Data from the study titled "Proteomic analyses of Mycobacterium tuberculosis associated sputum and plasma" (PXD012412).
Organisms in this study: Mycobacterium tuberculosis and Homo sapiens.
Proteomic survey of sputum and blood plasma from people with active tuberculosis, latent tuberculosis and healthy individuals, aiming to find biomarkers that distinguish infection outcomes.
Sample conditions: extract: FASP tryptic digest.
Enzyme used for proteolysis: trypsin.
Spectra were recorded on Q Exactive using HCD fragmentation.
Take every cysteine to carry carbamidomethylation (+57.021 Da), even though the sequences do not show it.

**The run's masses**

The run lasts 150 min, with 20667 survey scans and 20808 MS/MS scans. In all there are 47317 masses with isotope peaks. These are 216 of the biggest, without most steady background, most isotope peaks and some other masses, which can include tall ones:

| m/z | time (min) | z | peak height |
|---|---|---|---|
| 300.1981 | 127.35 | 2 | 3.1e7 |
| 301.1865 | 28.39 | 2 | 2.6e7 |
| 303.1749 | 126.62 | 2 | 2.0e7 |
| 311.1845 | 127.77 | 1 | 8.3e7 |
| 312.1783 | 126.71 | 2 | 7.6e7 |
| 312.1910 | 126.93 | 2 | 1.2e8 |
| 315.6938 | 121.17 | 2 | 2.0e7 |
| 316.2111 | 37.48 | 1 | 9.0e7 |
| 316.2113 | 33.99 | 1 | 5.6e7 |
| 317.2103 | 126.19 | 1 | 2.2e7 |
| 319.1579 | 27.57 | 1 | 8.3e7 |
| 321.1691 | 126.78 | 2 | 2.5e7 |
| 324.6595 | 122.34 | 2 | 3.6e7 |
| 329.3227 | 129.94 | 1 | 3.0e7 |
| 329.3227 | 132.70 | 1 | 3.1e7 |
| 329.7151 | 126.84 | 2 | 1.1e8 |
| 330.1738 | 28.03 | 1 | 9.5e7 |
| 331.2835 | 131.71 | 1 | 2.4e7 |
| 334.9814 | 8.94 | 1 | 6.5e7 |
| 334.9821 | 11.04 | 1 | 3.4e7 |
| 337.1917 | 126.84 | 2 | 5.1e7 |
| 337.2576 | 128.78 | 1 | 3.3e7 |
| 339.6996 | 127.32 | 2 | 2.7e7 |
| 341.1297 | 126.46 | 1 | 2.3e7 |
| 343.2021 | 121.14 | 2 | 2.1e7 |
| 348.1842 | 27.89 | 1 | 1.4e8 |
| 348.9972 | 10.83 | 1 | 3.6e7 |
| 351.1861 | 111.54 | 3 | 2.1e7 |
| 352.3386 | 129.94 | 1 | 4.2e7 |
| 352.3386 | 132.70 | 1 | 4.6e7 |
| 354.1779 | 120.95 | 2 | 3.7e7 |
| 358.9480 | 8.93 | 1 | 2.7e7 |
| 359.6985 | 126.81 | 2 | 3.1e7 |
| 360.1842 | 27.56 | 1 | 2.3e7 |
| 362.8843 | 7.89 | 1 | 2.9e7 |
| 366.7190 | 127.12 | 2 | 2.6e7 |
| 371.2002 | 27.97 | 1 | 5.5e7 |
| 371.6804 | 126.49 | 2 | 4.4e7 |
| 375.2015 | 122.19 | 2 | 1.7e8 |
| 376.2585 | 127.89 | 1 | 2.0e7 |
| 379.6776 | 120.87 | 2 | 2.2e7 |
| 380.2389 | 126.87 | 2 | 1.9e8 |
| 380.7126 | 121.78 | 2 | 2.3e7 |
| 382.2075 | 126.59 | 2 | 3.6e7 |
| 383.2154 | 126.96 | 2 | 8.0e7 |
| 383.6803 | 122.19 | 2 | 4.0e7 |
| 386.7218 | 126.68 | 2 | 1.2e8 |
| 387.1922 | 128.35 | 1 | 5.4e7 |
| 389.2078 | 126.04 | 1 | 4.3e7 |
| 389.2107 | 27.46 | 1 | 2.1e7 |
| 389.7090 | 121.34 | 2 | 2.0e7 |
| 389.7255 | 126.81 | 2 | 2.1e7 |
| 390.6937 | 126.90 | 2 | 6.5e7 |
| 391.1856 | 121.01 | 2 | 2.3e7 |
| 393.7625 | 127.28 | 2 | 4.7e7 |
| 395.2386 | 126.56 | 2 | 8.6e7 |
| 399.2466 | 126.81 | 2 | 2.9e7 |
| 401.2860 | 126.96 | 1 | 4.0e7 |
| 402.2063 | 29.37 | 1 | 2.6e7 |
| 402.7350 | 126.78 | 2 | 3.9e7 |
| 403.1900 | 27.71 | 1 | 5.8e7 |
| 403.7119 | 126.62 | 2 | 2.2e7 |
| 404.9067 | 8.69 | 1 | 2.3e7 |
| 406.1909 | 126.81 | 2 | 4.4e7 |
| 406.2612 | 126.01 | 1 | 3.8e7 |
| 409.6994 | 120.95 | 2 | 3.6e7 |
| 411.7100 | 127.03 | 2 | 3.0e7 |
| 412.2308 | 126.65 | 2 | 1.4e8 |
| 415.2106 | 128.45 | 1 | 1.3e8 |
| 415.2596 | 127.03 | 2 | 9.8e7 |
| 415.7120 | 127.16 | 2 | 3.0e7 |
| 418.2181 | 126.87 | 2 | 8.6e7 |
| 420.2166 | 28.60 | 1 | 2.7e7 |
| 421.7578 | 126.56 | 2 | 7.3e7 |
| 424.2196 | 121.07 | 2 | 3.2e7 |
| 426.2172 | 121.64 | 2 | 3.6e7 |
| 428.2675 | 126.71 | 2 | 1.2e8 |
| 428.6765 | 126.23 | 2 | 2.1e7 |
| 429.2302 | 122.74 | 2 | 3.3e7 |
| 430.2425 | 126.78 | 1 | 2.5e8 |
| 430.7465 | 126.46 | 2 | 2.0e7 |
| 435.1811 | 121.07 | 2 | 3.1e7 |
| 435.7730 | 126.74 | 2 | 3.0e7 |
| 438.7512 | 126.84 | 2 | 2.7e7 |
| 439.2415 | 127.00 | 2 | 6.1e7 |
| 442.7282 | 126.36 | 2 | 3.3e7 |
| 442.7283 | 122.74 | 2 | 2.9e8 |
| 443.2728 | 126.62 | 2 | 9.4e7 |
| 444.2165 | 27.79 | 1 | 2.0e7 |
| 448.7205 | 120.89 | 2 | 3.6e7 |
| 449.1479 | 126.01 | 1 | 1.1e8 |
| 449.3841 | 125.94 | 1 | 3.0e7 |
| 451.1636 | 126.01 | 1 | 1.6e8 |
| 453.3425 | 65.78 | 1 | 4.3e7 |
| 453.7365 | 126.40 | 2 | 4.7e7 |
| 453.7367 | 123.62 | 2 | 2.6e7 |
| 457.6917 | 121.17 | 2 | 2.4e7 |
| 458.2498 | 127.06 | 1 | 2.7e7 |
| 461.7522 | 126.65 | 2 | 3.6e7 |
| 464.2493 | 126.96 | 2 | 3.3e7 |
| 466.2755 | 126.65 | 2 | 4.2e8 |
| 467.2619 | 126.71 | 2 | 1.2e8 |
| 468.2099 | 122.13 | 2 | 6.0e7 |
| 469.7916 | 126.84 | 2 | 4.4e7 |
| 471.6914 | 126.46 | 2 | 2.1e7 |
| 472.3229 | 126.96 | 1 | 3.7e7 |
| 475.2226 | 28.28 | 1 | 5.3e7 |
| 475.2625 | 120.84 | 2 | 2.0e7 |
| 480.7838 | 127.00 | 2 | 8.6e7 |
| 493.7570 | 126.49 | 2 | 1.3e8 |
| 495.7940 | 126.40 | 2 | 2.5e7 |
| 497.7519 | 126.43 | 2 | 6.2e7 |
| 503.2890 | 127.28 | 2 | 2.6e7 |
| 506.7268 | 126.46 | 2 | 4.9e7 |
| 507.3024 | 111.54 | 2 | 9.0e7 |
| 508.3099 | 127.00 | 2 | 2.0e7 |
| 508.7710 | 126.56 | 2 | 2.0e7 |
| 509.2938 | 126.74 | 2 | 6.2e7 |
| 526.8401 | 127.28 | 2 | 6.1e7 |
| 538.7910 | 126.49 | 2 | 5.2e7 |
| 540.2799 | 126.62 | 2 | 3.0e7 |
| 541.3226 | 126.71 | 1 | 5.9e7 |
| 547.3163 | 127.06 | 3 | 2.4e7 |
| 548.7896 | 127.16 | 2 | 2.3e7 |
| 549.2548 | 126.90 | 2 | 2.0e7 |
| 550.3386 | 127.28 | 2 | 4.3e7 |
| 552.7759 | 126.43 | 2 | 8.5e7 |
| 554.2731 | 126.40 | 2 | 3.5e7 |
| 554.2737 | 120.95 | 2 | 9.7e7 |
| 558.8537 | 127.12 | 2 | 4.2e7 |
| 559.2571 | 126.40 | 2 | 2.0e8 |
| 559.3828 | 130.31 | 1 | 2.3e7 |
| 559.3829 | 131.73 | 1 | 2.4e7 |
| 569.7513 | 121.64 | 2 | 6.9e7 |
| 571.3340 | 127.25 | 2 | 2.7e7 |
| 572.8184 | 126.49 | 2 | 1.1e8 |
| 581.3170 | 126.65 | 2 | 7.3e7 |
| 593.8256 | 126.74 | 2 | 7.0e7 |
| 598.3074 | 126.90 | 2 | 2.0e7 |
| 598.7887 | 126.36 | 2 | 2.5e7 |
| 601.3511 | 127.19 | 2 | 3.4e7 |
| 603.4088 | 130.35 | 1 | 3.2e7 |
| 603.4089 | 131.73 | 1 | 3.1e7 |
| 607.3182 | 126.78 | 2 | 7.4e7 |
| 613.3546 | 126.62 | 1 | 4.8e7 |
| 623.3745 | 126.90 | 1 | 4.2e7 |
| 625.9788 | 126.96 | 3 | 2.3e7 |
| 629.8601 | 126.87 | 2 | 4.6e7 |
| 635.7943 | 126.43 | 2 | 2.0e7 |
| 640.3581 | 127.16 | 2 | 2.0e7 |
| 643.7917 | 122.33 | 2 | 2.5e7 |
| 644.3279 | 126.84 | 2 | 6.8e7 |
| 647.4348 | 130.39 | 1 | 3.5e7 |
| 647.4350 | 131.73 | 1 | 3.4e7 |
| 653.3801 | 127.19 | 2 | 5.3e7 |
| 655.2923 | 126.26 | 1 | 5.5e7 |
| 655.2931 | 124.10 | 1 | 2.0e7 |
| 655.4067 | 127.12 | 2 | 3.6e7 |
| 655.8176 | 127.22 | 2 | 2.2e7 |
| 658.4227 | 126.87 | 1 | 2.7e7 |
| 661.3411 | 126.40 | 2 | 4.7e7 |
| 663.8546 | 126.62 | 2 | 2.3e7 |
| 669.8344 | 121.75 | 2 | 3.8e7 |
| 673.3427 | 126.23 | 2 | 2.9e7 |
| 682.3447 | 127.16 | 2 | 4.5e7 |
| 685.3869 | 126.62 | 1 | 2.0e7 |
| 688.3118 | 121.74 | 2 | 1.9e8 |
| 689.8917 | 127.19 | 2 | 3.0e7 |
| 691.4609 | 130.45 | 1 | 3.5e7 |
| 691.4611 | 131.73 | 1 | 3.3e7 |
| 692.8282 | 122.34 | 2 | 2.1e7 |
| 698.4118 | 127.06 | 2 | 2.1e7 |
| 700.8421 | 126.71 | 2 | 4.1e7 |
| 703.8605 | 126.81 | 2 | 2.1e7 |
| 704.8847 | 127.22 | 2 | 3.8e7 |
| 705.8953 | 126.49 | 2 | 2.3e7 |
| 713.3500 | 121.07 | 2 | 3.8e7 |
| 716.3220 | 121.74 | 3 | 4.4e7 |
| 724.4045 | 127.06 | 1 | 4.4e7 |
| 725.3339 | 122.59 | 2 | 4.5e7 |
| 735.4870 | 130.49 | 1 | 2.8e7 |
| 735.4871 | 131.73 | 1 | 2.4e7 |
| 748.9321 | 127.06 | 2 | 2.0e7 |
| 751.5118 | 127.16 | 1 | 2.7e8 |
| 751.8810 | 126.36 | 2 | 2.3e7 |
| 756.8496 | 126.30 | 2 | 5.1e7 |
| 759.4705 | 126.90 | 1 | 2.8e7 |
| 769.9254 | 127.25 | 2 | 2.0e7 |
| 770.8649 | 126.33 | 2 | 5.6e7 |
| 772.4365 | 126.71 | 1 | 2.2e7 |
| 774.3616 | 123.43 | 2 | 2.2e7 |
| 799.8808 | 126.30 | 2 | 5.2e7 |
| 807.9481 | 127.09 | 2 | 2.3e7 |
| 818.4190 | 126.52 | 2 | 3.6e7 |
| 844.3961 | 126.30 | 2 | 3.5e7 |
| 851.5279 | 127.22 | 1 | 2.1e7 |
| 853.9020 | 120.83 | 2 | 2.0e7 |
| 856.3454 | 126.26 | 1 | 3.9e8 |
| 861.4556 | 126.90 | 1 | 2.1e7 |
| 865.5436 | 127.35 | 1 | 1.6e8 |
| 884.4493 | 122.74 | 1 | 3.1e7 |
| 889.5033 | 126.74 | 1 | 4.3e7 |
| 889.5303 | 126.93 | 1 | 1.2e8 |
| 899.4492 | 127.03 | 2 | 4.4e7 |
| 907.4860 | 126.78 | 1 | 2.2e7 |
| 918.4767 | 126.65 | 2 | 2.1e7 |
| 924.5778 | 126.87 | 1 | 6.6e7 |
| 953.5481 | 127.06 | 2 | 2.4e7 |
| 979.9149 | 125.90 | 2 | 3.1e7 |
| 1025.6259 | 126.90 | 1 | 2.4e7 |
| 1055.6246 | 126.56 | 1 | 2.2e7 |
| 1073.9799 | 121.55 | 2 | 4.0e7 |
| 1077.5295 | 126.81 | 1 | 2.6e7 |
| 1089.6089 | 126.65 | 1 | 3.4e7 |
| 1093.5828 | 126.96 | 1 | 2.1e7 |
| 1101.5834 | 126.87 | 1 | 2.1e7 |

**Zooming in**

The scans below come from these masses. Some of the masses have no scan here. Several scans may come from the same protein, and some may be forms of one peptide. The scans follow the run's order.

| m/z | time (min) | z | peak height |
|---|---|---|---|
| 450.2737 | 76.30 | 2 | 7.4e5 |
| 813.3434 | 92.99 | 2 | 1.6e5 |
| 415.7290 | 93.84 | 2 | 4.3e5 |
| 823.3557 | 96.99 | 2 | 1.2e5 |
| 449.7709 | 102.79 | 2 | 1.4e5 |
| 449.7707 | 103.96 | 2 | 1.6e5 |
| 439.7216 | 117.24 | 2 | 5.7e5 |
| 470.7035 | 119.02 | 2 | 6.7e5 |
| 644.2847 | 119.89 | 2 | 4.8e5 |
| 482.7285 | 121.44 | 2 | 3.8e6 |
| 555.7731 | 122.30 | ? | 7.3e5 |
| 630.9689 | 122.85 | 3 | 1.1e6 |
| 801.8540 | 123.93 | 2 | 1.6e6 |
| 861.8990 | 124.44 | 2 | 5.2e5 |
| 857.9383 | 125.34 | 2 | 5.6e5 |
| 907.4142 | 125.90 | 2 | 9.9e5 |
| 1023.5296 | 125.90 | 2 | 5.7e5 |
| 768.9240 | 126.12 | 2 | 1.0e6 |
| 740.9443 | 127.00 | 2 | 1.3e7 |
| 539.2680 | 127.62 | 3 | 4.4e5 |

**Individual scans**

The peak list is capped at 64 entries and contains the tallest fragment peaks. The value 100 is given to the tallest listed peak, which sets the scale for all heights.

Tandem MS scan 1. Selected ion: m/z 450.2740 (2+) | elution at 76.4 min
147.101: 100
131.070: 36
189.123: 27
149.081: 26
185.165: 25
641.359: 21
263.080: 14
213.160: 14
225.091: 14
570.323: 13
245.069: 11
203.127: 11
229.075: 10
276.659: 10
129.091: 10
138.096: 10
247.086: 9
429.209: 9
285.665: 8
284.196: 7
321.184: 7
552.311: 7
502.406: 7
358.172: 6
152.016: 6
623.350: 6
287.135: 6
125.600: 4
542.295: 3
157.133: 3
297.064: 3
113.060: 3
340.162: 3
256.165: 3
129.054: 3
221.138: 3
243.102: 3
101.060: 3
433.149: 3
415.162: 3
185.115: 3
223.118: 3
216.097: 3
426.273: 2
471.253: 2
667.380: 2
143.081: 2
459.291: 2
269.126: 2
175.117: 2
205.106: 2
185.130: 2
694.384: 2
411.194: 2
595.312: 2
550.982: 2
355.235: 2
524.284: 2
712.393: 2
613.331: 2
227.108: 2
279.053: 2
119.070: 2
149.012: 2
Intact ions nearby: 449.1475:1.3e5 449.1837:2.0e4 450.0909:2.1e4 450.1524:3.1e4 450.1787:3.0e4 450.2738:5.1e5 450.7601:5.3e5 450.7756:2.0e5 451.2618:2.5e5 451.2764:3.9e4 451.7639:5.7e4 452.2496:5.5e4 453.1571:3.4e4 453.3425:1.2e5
Assigned peaks: -
Proposed peptide: no reliable match

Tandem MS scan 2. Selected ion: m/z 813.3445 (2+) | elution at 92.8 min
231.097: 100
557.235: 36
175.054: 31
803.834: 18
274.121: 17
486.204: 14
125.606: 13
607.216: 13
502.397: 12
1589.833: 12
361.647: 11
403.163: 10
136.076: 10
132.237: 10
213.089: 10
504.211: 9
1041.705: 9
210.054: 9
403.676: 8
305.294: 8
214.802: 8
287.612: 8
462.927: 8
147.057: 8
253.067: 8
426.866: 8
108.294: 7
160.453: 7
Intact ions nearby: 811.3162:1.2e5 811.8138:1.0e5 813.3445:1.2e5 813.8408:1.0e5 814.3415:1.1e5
Assigned peaks: [(231.097, "y2"), (175.054, "b1"), (274.121, "b2"), (403.163, "b3"), (504.211, "b4"), (213.089, "y2-H2O"), (607.216, "y5-H2O"), (486.204, "b4-H2O"), (557.235, "b5-H2O"), (147.057, "a1"), (136.076, "immonium Y")]
Proposed peptide: [+43.0058]-MVETALTPDACYPD
ID confidence: possible, 40%
From: Immunoglobulin J chain (JCHAIN, P01591), if the peptide is right

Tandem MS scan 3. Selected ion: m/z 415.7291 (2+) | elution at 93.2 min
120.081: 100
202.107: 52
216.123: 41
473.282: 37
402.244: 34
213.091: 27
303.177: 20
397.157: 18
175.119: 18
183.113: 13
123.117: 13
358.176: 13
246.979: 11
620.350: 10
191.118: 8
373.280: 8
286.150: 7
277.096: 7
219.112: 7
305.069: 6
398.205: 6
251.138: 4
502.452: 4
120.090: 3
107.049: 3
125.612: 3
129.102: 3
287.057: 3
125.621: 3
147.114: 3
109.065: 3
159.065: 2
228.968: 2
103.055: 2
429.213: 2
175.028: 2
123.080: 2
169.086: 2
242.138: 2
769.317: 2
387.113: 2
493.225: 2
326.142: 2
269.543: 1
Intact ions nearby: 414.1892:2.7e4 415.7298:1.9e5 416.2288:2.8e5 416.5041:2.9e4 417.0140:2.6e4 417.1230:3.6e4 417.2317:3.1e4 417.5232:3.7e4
Assigned peaks: [(175.119, "y1"), (303.177, "y2"), (402.244, "y3"), (473.282, "y4"), (620.350, "y5"), (358.176, "b3"), (429.213, "b4"), (286.150, "y2-NH3"), (183.113, "a2"), (191.118, "internal FA-CO"), (219.112, "internal FA"), (120.081, "immonium F")]
Proposed peptide: [-17.0265]-QVFAVQR
ID confidence: confident, 99%
From: Neutrophil elastase (ELANE, P08246)

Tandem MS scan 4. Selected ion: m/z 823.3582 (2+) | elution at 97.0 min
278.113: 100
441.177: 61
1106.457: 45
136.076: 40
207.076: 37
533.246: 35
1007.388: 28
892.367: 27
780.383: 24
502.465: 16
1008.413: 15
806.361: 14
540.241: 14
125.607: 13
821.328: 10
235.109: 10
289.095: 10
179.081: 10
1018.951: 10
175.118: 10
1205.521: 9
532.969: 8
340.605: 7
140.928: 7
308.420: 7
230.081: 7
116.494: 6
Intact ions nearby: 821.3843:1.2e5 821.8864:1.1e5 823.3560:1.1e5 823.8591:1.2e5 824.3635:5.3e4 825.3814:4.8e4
Assigned peaks: [(175.118, "y1"), (533.246, "y4"), (821.328, "y6"), (892.367, "y7"), (1007.388, "y8"), (1106.457, "y9"), (1205.521, "y10"), (207.076, "b1"), (278.113, "b2"), (441.177, "b3"), (540.241, "b4"), (179.081, "a1"), (289.095, "internal CQ"), (136.076, "immonium Y")]
Proposed peptide: [+43.0058]-YAYVVDACQPTCR
ID confidence: probable, 90%
From: Mucin-5B (MUC5B, Q9HC84)

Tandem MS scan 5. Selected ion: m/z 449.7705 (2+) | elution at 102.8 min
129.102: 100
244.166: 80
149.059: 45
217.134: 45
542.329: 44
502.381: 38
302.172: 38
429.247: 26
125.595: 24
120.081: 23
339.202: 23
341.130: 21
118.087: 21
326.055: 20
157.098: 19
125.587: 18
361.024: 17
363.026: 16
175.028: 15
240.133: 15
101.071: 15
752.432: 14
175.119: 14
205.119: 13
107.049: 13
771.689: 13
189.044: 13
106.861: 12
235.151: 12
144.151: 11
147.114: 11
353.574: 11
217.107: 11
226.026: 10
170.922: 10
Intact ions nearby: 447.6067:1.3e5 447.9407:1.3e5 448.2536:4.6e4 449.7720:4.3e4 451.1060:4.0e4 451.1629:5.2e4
Assigned peaks: [(147.114, "y1"), (244.166, "y2"), (240.133, "b2"), (339.202, "b3"), (752.432, "b7"), (129.102, "y1-H2O"), (542.329, "y5-H2O")]
Proposed peptide: [+43.0058]-VPVSKTPK
ID confidence: probable, 85%
From: Probable helicase senataxin (SETX, Q7Z333)

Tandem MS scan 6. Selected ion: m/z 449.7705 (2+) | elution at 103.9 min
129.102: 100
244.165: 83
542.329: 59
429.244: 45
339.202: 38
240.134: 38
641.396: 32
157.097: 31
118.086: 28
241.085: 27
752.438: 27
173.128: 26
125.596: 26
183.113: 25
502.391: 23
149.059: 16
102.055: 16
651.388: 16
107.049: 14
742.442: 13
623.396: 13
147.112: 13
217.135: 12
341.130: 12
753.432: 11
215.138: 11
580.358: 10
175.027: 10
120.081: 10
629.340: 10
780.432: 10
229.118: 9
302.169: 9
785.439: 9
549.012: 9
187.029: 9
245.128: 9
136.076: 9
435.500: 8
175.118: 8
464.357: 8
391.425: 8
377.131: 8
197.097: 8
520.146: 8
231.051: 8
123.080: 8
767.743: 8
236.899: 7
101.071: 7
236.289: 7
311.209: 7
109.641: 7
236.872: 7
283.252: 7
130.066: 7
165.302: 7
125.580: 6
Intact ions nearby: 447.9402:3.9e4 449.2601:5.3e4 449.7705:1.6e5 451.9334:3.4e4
Same precursor as scan 5. Recurring here: that scan's b2, b3, y1 and y2.
Assigned peaks: [(147.112, "y1"), (244.165, "y2"), (240.134, "b2"), (339.202, "b3"), (129.102, "y1-H2O"), (542.329, "y5-H2O"), (641.396, "y6-H2O"), (311.209, "a3")]
Proposed peptide: [+43.0058]-VPVSKTPK
ID confidence: possible, 55%
From: Probable helicase senataxin (SETX, Q7Z333), if the peptide is right

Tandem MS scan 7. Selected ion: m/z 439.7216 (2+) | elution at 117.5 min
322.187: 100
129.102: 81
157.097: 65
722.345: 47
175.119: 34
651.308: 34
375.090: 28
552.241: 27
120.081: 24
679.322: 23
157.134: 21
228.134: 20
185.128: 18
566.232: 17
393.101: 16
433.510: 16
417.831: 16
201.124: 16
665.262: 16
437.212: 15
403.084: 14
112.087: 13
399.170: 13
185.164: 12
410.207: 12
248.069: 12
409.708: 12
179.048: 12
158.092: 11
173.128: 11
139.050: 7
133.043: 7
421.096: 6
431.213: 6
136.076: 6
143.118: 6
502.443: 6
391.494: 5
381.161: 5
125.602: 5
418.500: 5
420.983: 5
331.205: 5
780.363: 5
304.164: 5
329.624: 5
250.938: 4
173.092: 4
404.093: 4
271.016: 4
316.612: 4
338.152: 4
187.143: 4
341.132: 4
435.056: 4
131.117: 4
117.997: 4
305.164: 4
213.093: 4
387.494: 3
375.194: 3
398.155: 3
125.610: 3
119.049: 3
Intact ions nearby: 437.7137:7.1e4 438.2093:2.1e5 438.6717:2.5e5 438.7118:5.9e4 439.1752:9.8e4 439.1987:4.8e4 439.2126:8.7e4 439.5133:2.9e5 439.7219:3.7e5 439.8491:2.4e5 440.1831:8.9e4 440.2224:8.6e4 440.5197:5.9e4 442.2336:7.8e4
Assigned peaks: [(175.119, "y1"), (304.164, "y2"), (651.308, "y5"), (722.345, "y6"), (157.097, "b2"), (228.134, "b3"), (158.092, "y1-NH3"), (129.102, "a2"), (112.087, "immonium R-NH3"), (120.081, "immonium F")]
Proposed peptide: GVAFAEER
ID confidence: probable, 90%
From: Conserved protein of uncharacterized function, possibly extracellular (lytM, A0A045IYF8, Mycobacterium tuberculosis)

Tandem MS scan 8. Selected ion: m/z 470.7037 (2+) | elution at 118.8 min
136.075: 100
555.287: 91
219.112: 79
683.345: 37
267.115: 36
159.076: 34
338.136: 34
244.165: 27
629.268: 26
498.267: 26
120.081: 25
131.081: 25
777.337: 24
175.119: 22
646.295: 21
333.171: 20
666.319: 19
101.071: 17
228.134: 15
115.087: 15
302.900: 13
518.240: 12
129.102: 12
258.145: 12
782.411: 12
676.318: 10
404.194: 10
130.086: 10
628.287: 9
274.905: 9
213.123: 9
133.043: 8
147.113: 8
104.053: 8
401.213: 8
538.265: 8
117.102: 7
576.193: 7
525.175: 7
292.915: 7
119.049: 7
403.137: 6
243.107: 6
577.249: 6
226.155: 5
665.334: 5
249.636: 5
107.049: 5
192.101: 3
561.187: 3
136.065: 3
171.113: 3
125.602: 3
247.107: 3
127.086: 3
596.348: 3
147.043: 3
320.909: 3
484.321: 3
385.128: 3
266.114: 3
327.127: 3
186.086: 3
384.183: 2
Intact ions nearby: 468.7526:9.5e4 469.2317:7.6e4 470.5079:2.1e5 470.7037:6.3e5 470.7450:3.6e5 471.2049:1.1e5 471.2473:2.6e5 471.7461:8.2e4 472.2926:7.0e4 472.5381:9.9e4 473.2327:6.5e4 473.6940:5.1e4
Assigned peaks: [(147.113, "y1"), (244.165, "y2"), (404.194, "y3"), (518.240, "y4"), (646.295, "y5"), (777.337, "y6"), (129.102, "y1-H2O"), (130.086, "y1-NH3"), (226.155, "y2-H2O"), (629.268, "y5-NH3"), (267.115, "a2"), (403.137, "internal QNC"), (101.071, "immonium Q"), (104.053, "immonium M"), (133.043, "immonium C(cam)"), (136.075, "immonium Y")]
Proposed peptide: YMQNCPK
ID confidence: confident, 99%
From: Mucin-5B (MUC5B, Q9HC84)
Apparently also in the isolation window: SAVQGPPER, 2+, precursor 470.74. Ions: b2 159.076, y1 175.119, b3 258.145, y3 401.213, y4 498.267, y5 555.287, y6 683.345, y7 782.411

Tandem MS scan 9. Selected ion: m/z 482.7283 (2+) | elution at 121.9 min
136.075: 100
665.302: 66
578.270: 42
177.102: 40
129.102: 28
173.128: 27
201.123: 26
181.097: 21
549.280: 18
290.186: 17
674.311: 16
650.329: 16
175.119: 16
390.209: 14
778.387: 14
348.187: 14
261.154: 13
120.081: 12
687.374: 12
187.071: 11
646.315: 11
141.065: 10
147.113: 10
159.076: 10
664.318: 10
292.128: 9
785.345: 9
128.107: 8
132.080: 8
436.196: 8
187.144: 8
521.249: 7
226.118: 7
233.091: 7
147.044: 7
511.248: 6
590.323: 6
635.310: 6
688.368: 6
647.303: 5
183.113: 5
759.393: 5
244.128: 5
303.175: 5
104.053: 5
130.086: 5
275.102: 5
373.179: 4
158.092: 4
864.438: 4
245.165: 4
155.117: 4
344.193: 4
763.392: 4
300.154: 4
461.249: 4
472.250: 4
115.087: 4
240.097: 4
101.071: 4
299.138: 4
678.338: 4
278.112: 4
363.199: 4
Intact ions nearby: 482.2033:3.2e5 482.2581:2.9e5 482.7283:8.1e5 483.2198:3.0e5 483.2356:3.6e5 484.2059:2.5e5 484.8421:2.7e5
Assigned peaks: [(175.119, "y1"), (303.175, "y3"), (390.209, "y4"), (521.249, "y5"), (578.270, "y6"), (665.302, "y7"), (778.387, "y8"), (187.071, "b2"), (300.154, "b3"), (158.092, "y1-NH3"), (373.179, "y4-NH3"), (159.076, "a2"), (104.053, "immonium M")]
Proposed peptide: ADLSGMSGAR
ID confidence: confident, 99%
From: Leukocyte elastase inhibitor (SERPINB1, P30740)

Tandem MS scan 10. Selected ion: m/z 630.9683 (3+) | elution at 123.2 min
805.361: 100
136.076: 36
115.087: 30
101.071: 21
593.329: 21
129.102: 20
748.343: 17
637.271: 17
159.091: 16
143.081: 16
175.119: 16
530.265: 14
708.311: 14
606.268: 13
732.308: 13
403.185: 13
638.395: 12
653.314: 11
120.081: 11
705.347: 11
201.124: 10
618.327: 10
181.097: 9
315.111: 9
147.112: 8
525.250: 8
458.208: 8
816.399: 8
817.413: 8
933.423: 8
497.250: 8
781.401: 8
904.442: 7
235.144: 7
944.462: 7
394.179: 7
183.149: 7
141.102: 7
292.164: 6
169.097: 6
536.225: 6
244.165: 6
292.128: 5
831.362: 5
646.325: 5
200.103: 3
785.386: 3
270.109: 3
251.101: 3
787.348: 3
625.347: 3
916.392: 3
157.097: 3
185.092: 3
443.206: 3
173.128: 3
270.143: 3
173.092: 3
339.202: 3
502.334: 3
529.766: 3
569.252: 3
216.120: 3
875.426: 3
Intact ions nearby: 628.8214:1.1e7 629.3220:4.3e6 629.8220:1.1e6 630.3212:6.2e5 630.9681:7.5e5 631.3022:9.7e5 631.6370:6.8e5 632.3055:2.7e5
Assigned peaks: [(175.119, "y1"), (536.225, "y4"), (637.271, "y5"), (708.311, "y6"), (805.361, "y7"), (403.185, "y7 2+"), (933.423, "y8"), (143.081, "b1"), (748.343, "b6"), (787.348, "y7-H2O"), (394.179, "y7-H2O 2+"), (916.392, "y8-NH3"), (458.208, "y8-H2O 2+"), (115.087, "a1"), (141.102, "internal PA-CO"), (169.097, "internal PA"), (173.092, "internal AT"), (270.143, "internal PAT"), (292.164, "internal YK"), (315.111, "internal PCG"), (339.202, "internal PIQ"), (443.206, "internal KPCG"), (525.250, "internal PCGPI"), (101.071, "immonium Q"), (136.076, "immonium Y")]
Proposed peptide: [+43.0058]-VYKPCGPIQPATCNSR
ID confidence: probable, 85%
From: Mucin-5B (MUC5B, Q9HC84)

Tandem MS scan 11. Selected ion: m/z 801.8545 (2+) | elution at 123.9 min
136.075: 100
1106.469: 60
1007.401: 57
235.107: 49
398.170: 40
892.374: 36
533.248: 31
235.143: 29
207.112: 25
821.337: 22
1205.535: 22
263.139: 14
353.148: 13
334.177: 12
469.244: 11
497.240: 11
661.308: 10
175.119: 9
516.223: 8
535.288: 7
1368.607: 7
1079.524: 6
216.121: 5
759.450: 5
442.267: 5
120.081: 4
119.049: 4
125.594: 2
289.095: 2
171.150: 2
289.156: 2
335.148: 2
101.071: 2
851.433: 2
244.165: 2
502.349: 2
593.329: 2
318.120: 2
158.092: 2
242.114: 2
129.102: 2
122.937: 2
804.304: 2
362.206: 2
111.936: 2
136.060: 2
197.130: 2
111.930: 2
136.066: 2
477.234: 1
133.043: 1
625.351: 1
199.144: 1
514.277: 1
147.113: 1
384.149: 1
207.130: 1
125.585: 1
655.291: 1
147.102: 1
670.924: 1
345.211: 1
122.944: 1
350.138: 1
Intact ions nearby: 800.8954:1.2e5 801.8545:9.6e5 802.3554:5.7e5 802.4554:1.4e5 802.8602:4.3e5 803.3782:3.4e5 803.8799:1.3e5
Against scan 4, this peptide measures about 43.01 Da lighter. Recurring here: that scan's y1, y4, y6, y7, y8, y9 and y10. Shifted by that mass: that scan's b2 to 235.107, b3 to 398.170, b4 to 497.240.
Assigned peaks: [(175.119, "y1"), (335.148, "y2"), (533.248, "y4"), (661.308, "y5"), (821.337, "y6"), (892.374, "y7"), (1007.401, "y8"), (1106.469, "y9"), (1205.535, "y10"), (1368.607, "y11"), (235.107, "b2"), (398.170, "b3"), (497.240, "b4"), (158.092, "y1-NH3"), (318.120, "y2-NH3"), (516.223, "y4-NH3"), (804.304, "y6-NH3"), (207.112, "a2"), (469.244, "a4"), (171.150, "internal VV-CO"), (199.144, "internal VV"), (235.143, "internal YV-CO"), (263.139, "internal YV"), (289.095, "internal CQ"), (334.177, "internal AYV"), (362.206, "internal YVV"), (477.234, "internal YVVD"), (101.071, "immonium Q"), (133.043, "immonium C(cam)"), (136.075, "immonium Y")]
Proposed peptide: YAYVVDACQPTCR
ID confidence: confident, 99%
From: Mucin-5B (MUC5B, Q9HC84)

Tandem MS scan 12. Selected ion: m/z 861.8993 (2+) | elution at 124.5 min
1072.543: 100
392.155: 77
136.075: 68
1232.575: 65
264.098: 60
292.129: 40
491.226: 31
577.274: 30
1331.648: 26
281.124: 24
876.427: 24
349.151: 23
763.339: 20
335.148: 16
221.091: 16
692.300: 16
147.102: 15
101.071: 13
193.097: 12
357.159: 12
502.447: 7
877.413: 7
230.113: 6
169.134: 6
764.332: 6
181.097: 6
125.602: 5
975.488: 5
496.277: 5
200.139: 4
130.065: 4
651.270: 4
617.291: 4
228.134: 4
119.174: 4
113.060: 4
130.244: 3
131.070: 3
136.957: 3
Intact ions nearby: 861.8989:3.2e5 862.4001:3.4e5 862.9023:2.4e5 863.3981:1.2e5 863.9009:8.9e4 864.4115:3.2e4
Assigned peaks: [(335.148, "y2"), (577.274, "y4"), (692.300, "y5"), (763.339, "y6"), (876.427, "y7"), (975.488, "y8"), (1072.543, "y9"), (1232.575, "y10"), (1331.648, "y11"), (264.098, "b2"), (392.155, "b3"), (491.226, "b4"), (200.139, "internal QV-CO"), (228.134, "internal QV"), (292.129, "internal YQ"), (357.159, "internal VCP"), (496.277, "internal PVLAD"), (101.071, "immonium Q"), (136.075, "immonium Y")]
Proposed peptide: [+43.0058]-GYQVCPVLADIECR
ID confidence: probable, 85%
From: Mucin-5B (MUC5B, Q9HC84)

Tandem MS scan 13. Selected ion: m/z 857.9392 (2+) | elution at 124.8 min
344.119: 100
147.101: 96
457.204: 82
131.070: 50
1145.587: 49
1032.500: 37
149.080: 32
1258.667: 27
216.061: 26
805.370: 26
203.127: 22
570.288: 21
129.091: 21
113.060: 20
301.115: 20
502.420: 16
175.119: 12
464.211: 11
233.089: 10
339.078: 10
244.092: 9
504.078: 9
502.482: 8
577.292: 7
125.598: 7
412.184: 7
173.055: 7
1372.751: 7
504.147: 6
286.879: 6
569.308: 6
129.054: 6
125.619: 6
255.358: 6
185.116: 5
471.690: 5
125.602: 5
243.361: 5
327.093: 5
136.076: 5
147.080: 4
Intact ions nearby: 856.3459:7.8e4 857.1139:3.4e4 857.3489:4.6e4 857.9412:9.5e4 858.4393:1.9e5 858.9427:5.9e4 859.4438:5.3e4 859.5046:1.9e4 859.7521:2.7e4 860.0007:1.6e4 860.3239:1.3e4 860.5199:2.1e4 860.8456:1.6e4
Assigned peaks: [(175.119, "y1"), (464.211, "y4"), (577.292, "y5"), (805.370, "y7"), (1032.500, "y9"), (1145.587, "y10"), (1258.667, "y11"), (216.061, "b2"), (344.119, "b3"), (457.204, "b4"), (570.288, "b5"), (327.093, "b3-NH3"), (244.092, "internal DQ")]
Proposed peptide: [+43.0058]-GDQLILNLNNISSDR
ID confidence: probable, 85%
From: BPI fold-containing family B member 1 (BPIFB1, Q8TDL5)

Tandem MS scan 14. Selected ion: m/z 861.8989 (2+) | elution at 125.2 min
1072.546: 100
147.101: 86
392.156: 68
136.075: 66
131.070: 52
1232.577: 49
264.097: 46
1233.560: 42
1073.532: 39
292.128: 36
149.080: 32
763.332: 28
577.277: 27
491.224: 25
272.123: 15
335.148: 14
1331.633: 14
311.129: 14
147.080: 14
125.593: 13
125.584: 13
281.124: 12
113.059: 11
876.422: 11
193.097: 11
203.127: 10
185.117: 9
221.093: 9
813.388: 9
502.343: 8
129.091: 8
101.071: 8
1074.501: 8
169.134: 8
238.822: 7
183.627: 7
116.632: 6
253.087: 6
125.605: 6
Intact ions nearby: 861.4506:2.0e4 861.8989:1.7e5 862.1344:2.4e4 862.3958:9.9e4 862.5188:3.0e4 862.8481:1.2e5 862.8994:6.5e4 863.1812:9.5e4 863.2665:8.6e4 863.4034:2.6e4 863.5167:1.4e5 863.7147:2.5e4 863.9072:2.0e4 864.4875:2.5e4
The same precursor as scan 12. The peaks in common include that scan's b4, y2, y4, y6, y7, y9, y10 and y11.
Assigned peaks: [(335.148, "y2"), (577.277, "y4"), (763.332, "y6"), (876.422, "y7"), (1072.546, "y9"), (1232.577, "y10"), (1331.633, "y11"), (264.097, "b2"), (392.156, "b3"), (491.224, "b4"), (292.128, "internal YQ"), (101.071, "immonium Q"), (136.075, "immonium Y")]
Proposed peptide: [+43.0058]-GYQVCPVLADIECR
ID confidence: probable, 85%
From: Mucin-5B (MUC5B, Q9HC84)

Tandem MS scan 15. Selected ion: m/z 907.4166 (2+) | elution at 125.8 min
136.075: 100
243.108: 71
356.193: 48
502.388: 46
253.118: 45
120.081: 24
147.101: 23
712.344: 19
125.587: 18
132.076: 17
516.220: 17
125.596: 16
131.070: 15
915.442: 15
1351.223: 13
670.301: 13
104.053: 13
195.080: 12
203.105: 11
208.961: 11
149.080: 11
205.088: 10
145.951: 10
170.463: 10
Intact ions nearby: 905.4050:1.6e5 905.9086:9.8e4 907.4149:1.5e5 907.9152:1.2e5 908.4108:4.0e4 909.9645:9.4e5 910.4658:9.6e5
Assigned peaks: [(253.118, "y2"), (243.108, "b2"), (356.193, "b3"), (516.220, "b4"), (712.344, "b6"), (104.053, "immonium M"), (120.081, "immonium F"), (136.075, "immonium Y")]
Proposed peptide: NQLCPVIEASFNGMYA
ID confidence: probable, 85%
From: BPI fold-containing family B member 1 (BPIFB1, Q8TDL5)

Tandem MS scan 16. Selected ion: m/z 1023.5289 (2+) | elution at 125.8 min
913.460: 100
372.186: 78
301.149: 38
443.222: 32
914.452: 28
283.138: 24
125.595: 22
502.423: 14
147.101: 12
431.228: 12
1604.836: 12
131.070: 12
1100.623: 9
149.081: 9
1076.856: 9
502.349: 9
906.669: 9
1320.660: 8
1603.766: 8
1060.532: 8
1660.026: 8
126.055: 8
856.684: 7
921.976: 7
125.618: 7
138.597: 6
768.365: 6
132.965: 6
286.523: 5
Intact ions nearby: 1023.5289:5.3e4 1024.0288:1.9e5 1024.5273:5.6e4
Assigned peaks: [(913.460, "y8"), (1060.532, "y9"), (301.149, "b3"), (372.186, "b4"), (443.222, "b5"), (283.138, "b3-H2O"), (431.228, "internal PSVF")]
Proposed peptide: [+43.0058]-GTVAAPSVFIFPPSDEQLK
ID confidence: possible, 40%
From: Immunoglobulin kappa light chain (P0DOX7), if the peptide is right

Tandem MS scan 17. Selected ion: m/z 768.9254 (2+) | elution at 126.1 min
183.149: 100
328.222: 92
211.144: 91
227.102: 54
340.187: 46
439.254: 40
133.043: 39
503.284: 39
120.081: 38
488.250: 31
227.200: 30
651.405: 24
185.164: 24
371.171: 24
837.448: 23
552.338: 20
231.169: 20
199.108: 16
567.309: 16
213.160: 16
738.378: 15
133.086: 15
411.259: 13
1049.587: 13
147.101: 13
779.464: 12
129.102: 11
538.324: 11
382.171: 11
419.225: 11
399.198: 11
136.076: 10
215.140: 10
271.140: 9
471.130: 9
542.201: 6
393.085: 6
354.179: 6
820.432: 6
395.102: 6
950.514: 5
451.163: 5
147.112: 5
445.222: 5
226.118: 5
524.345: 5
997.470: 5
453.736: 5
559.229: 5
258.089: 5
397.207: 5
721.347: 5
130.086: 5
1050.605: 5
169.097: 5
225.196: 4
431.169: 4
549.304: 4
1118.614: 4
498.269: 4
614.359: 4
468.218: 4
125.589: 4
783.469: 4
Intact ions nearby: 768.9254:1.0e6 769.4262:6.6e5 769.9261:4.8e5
Assigned peaks: [(231.169, "y2"), (328.222, "y3"), (488.250, "y4"), (213.160, "b2"), (439.254, "b4"), (552.338, "b5"), (651.405, "b6"), (779.464, "b7"), (1049.587, "b10"), (185.164, "a2"), (411.259, "a4"), (524.345, "a5"), (271.140, "internal GNV"), (340.187, "internal LPE"), (371.171, "internal CPL"), (399.198, "internal VQGN"), (431.169, "internal GNVC"), (567.309, "internal PELVQ"), (133.043, "immonium C(cam)")]
Proposed peptide: VLPELVQGNVCPLV
ID confidence: confident, 99%
From: BPI fold-containing family A member 1 (BPIFA1, Q9NP55)

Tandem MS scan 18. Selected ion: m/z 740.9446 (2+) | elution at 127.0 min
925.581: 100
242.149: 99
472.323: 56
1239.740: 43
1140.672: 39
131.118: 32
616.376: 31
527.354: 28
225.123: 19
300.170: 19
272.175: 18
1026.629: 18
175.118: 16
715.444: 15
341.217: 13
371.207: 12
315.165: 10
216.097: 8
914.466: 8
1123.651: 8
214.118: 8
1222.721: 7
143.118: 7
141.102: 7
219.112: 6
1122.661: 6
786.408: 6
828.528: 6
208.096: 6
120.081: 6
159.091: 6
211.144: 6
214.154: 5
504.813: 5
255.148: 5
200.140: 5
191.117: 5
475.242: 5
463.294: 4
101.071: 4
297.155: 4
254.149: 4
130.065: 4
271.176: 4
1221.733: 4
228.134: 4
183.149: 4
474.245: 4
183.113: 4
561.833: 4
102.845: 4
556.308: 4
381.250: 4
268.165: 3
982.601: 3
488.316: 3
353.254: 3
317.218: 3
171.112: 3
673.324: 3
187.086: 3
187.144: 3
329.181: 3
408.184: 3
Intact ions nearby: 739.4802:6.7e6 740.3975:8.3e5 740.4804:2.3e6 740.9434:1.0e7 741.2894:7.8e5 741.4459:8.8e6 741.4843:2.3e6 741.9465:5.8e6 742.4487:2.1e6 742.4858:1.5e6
Assigned peaks: [(175.118, "y1"), (488.316, "y4"), (616.376, "y6"), (715.444, "y7"), (828.528, "y8"), (925.581, "y9"), (463.294, "y9 2+"), (1026.629, "y10"), (1140.672, "y11"), (1239.740, "y12"), (242.149, "b2"), (341.217, "b3"), (556.308, "b5"), (271.176, "y2-NH3"), (504.813, "y10-H2O 2+"), (1122.661, "y11-H2O"), (1123.651, "y11-NH3"), (561.833, "y11-H2O 2+"), (1221.733, "y12-H2O"), (1222.721, "y12-NH3"), (225.123, "b2-NH3"), (214.154, "a2"), (183.149, "internal PL-CO"), (200.140, "internal QV-CO"), (211.144, "internal PL"), (214.118, "internal VN"), (216.097, "internal NT"), (228.134, "internal QV"), (297.155, "internal VNT-H2O"), (315.165, "internal VNT"), (329.181, "internal GASL"), (101.071, "immonium Q")]
Proposed peptide: LQVNTPLVGASLLR
ID confidence: confident, 99%
From: BPI fold-containing family A member 1 (BPIFA1, Q9NP55)

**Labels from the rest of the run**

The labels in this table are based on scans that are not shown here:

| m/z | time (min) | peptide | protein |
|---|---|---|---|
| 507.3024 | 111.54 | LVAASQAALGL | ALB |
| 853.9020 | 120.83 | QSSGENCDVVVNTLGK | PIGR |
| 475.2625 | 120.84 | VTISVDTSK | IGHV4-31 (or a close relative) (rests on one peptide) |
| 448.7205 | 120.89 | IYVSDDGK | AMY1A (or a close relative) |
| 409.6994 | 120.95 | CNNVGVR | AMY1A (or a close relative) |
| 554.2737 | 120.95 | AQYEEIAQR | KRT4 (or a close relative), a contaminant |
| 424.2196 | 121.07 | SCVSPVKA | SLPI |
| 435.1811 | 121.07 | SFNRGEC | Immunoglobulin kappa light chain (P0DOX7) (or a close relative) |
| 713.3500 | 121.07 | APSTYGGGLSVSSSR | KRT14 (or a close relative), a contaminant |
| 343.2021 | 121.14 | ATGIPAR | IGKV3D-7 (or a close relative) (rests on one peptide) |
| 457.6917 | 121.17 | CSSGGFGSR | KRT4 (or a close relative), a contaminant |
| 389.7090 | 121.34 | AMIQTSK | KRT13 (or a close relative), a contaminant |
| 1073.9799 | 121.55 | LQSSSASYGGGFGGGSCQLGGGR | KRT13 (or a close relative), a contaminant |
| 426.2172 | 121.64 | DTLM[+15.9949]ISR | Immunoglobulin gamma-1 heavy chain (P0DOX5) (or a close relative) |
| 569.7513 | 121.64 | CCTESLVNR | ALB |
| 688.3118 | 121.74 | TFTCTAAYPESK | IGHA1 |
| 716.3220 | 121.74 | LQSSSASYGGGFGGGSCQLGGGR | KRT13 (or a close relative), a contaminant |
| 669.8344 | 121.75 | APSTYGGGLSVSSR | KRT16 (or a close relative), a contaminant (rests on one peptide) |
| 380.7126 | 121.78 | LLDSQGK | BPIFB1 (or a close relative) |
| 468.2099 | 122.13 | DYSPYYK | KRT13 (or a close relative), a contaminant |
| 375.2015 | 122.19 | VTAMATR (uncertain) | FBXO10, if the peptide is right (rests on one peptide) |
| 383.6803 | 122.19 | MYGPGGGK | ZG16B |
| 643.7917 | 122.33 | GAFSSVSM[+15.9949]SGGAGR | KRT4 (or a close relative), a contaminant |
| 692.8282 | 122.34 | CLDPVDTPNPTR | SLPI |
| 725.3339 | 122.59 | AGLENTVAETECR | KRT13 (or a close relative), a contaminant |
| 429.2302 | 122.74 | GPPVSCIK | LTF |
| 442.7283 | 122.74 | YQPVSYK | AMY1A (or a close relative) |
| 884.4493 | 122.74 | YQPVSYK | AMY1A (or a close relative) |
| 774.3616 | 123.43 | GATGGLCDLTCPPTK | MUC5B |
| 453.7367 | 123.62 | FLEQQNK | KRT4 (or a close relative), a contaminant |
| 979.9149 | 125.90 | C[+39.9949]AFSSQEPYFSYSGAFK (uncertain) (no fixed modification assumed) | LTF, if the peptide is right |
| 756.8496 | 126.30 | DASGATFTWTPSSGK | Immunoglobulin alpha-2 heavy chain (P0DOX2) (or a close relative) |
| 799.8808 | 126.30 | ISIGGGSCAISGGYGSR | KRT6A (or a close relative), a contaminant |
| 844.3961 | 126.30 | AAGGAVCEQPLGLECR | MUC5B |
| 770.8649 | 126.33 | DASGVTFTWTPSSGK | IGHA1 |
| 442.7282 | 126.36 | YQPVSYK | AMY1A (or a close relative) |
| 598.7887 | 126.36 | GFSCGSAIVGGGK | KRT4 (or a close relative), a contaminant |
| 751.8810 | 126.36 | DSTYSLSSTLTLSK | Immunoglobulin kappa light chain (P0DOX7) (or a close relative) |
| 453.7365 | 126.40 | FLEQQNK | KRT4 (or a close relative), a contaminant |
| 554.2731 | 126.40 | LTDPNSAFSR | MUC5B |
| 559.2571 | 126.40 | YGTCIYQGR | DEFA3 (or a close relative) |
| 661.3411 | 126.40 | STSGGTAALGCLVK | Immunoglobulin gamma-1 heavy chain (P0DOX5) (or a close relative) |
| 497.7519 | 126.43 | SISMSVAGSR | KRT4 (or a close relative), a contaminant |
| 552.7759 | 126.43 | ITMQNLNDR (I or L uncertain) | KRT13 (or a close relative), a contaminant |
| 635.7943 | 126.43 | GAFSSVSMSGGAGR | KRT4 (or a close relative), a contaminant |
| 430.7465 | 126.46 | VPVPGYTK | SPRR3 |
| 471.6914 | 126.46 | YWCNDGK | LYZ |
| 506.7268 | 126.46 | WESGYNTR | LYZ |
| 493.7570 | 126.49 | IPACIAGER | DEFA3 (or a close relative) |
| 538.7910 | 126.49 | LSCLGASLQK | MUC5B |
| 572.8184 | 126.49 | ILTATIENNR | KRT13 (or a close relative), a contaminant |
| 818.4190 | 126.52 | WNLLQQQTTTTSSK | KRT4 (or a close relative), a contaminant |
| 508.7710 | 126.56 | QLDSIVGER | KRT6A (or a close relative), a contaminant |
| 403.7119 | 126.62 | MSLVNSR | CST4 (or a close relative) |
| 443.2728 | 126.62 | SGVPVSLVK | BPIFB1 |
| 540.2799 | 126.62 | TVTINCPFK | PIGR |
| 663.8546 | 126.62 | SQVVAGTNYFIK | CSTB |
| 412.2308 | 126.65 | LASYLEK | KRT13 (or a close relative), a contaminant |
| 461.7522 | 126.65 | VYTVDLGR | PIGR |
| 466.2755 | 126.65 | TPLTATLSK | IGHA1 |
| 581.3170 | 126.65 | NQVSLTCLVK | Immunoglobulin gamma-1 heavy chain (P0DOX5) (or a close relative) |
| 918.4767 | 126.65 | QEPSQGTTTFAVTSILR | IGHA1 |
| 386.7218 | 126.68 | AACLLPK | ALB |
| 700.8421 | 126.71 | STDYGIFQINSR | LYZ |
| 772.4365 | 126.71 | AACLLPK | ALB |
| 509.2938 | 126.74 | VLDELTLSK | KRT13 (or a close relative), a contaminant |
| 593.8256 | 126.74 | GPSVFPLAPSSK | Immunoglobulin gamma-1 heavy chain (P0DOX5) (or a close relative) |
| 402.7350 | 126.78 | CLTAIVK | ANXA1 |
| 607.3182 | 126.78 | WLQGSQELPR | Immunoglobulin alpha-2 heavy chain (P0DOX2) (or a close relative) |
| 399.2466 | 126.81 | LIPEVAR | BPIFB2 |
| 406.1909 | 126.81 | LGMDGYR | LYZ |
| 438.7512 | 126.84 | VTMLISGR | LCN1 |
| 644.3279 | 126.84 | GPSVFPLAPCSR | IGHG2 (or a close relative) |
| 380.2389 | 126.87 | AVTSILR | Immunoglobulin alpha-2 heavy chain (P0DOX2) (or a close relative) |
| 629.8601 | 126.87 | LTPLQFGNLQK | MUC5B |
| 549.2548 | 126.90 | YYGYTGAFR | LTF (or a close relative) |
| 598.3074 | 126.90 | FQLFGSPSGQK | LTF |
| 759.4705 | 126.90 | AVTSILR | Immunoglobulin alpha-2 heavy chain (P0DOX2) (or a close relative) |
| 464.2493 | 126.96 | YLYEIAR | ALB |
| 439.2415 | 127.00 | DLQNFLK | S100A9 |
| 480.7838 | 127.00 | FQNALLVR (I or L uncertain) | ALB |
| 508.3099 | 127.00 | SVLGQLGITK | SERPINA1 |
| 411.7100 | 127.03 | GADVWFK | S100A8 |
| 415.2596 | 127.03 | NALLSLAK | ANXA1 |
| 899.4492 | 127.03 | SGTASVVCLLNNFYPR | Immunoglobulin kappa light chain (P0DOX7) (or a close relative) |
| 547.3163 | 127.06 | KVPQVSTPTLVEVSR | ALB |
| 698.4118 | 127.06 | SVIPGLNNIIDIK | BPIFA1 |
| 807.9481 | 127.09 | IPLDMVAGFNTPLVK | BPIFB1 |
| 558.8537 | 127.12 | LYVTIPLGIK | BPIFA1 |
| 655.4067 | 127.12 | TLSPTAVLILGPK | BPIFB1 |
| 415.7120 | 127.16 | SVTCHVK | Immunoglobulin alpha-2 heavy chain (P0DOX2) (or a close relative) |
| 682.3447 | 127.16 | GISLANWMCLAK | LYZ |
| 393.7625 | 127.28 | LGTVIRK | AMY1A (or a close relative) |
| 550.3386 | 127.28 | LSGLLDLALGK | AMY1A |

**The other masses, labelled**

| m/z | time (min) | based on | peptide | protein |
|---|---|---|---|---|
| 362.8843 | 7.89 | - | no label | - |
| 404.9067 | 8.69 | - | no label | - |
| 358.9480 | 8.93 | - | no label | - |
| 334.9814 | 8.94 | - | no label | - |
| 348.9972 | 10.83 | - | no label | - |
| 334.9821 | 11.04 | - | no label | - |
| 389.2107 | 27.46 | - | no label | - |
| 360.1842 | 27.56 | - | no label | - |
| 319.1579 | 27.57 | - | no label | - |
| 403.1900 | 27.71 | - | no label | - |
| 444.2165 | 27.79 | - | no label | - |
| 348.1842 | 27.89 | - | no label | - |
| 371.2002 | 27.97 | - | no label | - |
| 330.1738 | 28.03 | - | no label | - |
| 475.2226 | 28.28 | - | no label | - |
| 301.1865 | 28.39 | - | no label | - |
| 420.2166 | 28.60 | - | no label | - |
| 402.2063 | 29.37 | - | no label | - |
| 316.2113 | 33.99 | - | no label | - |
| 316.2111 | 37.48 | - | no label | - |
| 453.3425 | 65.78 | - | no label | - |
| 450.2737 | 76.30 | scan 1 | no label | - |
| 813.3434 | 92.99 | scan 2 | [+43.0058]-MVETALTPDACYPD (only a guess) | JCHAIN, if the peptide is right |
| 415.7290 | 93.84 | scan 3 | [-17.0265]-QVFAVQR | ELANE |
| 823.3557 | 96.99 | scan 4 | [+43.0058]-YAYVVDACQPTCR | MUC5B |
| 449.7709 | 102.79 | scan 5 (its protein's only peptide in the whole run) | [+43.0058]-VPVSKTPK | SETX (rests on one peptide) |
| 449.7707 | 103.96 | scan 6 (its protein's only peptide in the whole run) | [+43.0058]-VPVSKTPK (uncertain) | SETX, if the peptide is right (rests on one peptide) |
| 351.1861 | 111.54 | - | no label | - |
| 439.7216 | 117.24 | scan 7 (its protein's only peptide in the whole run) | GVAFAEER | lytM (rests on one peptide) |
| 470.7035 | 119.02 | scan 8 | YMQNCPK | MUC5B |
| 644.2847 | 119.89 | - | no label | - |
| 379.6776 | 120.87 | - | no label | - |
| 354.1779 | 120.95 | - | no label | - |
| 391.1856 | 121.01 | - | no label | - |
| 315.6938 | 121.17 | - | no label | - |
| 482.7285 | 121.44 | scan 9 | ADLSGMSGAR | SERPINB1 |
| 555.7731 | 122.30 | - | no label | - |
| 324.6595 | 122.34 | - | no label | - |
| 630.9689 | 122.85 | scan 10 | [+43.0058]-VYKPCGPIQPATCNSR | MUC5B |
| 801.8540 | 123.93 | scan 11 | YAYVVDACQPTCR | MUC5B |
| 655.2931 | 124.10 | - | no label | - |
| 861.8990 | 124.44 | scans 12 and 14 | [+43.0058]-GYQVCPVLADIECR | MUC5B |
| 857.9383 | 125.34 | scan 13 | [+43.0058]-GDQLILNLNNISSDR | BPIFB1 |
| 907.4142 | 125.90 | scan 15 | NQLCPVIEASFNGMYA | BPIFB1 |
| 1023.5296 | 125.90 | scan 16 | [+43.0058]-GTVAAPSVFIFPPSDEQLK (only a guess) | Immunoglobulin kappa light chain (P0DOX7), if the peptide is right |
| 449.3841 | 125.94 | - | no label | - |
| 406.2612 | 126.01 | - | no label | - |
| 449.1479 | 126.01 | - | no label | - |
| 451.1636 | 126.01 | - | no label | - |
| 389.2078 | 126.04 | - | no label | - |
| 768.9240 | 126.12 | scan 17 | VLPELVQGNVCPLV | BPIFA1 |
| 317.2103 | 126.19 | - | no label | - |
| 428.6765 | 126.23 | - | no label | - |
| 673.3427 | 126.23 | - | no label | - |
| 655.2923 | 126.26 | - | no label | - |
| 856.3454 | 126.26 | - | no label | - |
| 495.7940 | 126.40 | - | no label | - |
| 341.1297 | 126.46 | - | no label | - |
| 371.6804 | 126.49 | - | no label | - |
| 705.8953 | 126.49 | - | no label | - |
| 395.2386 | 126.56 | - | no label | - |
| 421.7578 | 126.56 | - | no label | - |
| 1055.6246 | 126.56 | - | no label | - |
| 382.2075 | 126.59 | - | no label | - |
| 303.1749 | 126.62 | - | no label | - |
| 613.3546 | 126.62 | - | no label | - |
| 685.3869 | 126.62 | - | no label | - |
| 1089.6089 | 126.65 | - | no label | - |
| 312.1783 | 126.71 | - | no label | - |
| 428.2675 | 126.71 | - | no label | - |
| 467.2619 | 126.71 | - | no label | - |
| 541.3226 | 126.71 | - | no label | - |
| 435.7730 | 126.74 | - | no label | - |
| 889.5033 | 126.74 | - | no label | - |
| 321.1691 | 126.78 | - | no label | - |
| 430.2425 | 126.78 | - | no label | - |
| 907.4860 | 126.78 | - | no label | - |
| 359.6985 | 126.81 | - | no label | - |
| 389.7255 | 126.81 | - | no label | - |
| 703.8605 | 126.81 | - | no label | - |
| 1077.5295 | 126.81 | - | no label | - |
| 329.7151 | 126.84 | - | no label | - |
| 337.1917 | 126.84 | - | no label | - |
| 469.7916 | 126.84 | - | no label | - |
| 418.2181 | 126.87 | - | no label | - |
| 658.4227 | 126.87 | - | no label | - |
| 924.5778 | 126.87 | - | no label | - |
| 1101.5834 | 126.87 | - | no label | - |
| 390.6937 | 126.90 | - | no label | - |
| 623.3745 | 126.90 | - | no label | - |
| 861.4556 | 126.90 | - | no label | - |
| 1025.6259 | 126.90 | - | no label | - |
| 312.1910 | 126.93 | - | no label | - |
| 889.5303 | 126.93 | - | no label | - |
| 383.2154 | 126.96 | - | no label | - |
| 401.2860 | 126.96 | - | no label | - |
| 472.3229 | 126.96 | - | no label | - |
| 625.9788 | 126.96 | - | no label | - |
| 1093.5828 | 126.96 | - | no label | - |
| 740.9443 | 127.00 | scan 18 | LQVNTPLVGASLLR | BPIFA1 |
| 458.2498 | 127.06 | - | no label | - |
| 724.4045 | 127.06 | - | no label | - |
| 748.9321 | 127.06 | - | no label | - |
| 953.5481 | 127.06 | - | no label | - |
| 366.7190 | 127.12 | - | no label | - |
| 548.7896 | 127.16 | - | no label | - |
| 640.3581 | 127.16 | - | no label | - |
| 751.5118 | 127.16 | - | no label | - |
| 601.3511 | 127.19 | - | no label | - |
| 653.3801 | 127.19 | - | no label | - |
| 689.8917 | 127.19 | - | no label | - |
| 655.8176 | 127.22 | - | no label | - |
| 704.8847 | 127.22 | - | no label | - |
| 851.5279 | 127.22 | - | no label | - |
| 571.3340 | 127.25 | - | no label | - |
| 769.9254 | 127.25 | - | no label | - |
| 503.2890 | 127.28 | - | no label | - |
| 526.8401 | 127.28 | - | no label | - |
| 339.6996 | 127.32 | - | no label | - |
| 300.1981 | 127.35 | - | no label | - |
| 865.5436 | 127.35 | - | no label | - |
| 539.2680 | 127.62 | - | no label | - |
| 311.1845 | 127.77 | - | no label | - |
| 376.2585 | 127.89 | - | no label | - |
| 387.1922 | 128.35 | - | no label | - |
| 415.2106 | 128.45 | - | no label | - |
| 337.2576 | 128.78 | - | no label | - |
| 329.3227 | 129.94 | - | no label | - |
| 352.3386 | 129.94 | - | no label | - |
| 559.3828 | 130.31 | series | likely a PEG-type polymer or detergent, one of a series 44.026 Da apart in neutral mass | - |
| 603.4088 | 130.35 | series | likely a PEG-type polymer or detergent, one of a series 44.026 Da apart in neutral mass | - |
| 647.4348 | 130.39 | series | likely a PEG-type polymer or detergent, one of a series 44.026 Da apart in neutral mass | - |
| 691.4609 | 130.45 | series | likely a PEG-type polymer or detergent, one of a series 44.026 Da apart in neutral mass | - |
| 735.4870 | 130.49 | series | likely a PEG-type polymer or detergent, one of a series 44.026 Da apart in neutral mass | - |
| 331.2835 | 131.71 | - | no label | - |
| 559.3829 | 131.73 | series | likely a PEG-type polymer or detergent, one of a series 44.026 Da apart in neutral mass | - |
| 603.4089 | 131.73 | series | likely a PEG-type polymer or detergent, one of a series 44.026 Da apart in neutral mass | - |
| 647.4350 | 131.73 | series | likely a PEG-type polymer or detergent, one of a series 44.026 Da apart in neutral mass | - |
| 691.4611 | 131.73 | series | likely a PEG-type polymer or detergent, one of a series 44.026 Da apart in neutral mass | - |
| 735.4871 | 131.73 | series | likely a PEG-type polymer or detergent, one of a series 44.026 Da apart in neutral mass | - |
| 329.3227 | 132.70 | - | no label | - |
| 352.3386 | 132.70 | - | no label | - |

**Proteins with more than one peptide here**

- Scans 4, 8, 10, 11, 12 and 14: 4 peptides of Mucin-5B (MUC5B, Q9HC84). These scans cover residues 691-697, 701-713, 1368-1381 and 5364-5379 of its 5762 residues.
- Scans 13 and 15: 2 peptides of BPI fold-containing family B member 1 (BPIFB1, Q8TDL5). These scans cover residues 198-213 and 392-406 of its 484 residues.
- Scans 17 and 18: 2 peptides of BPI fold-containing family A member 1 (BPIFA1, Q9NP55). These scans cover residues 139-152 and 214-227 of its 256 residues.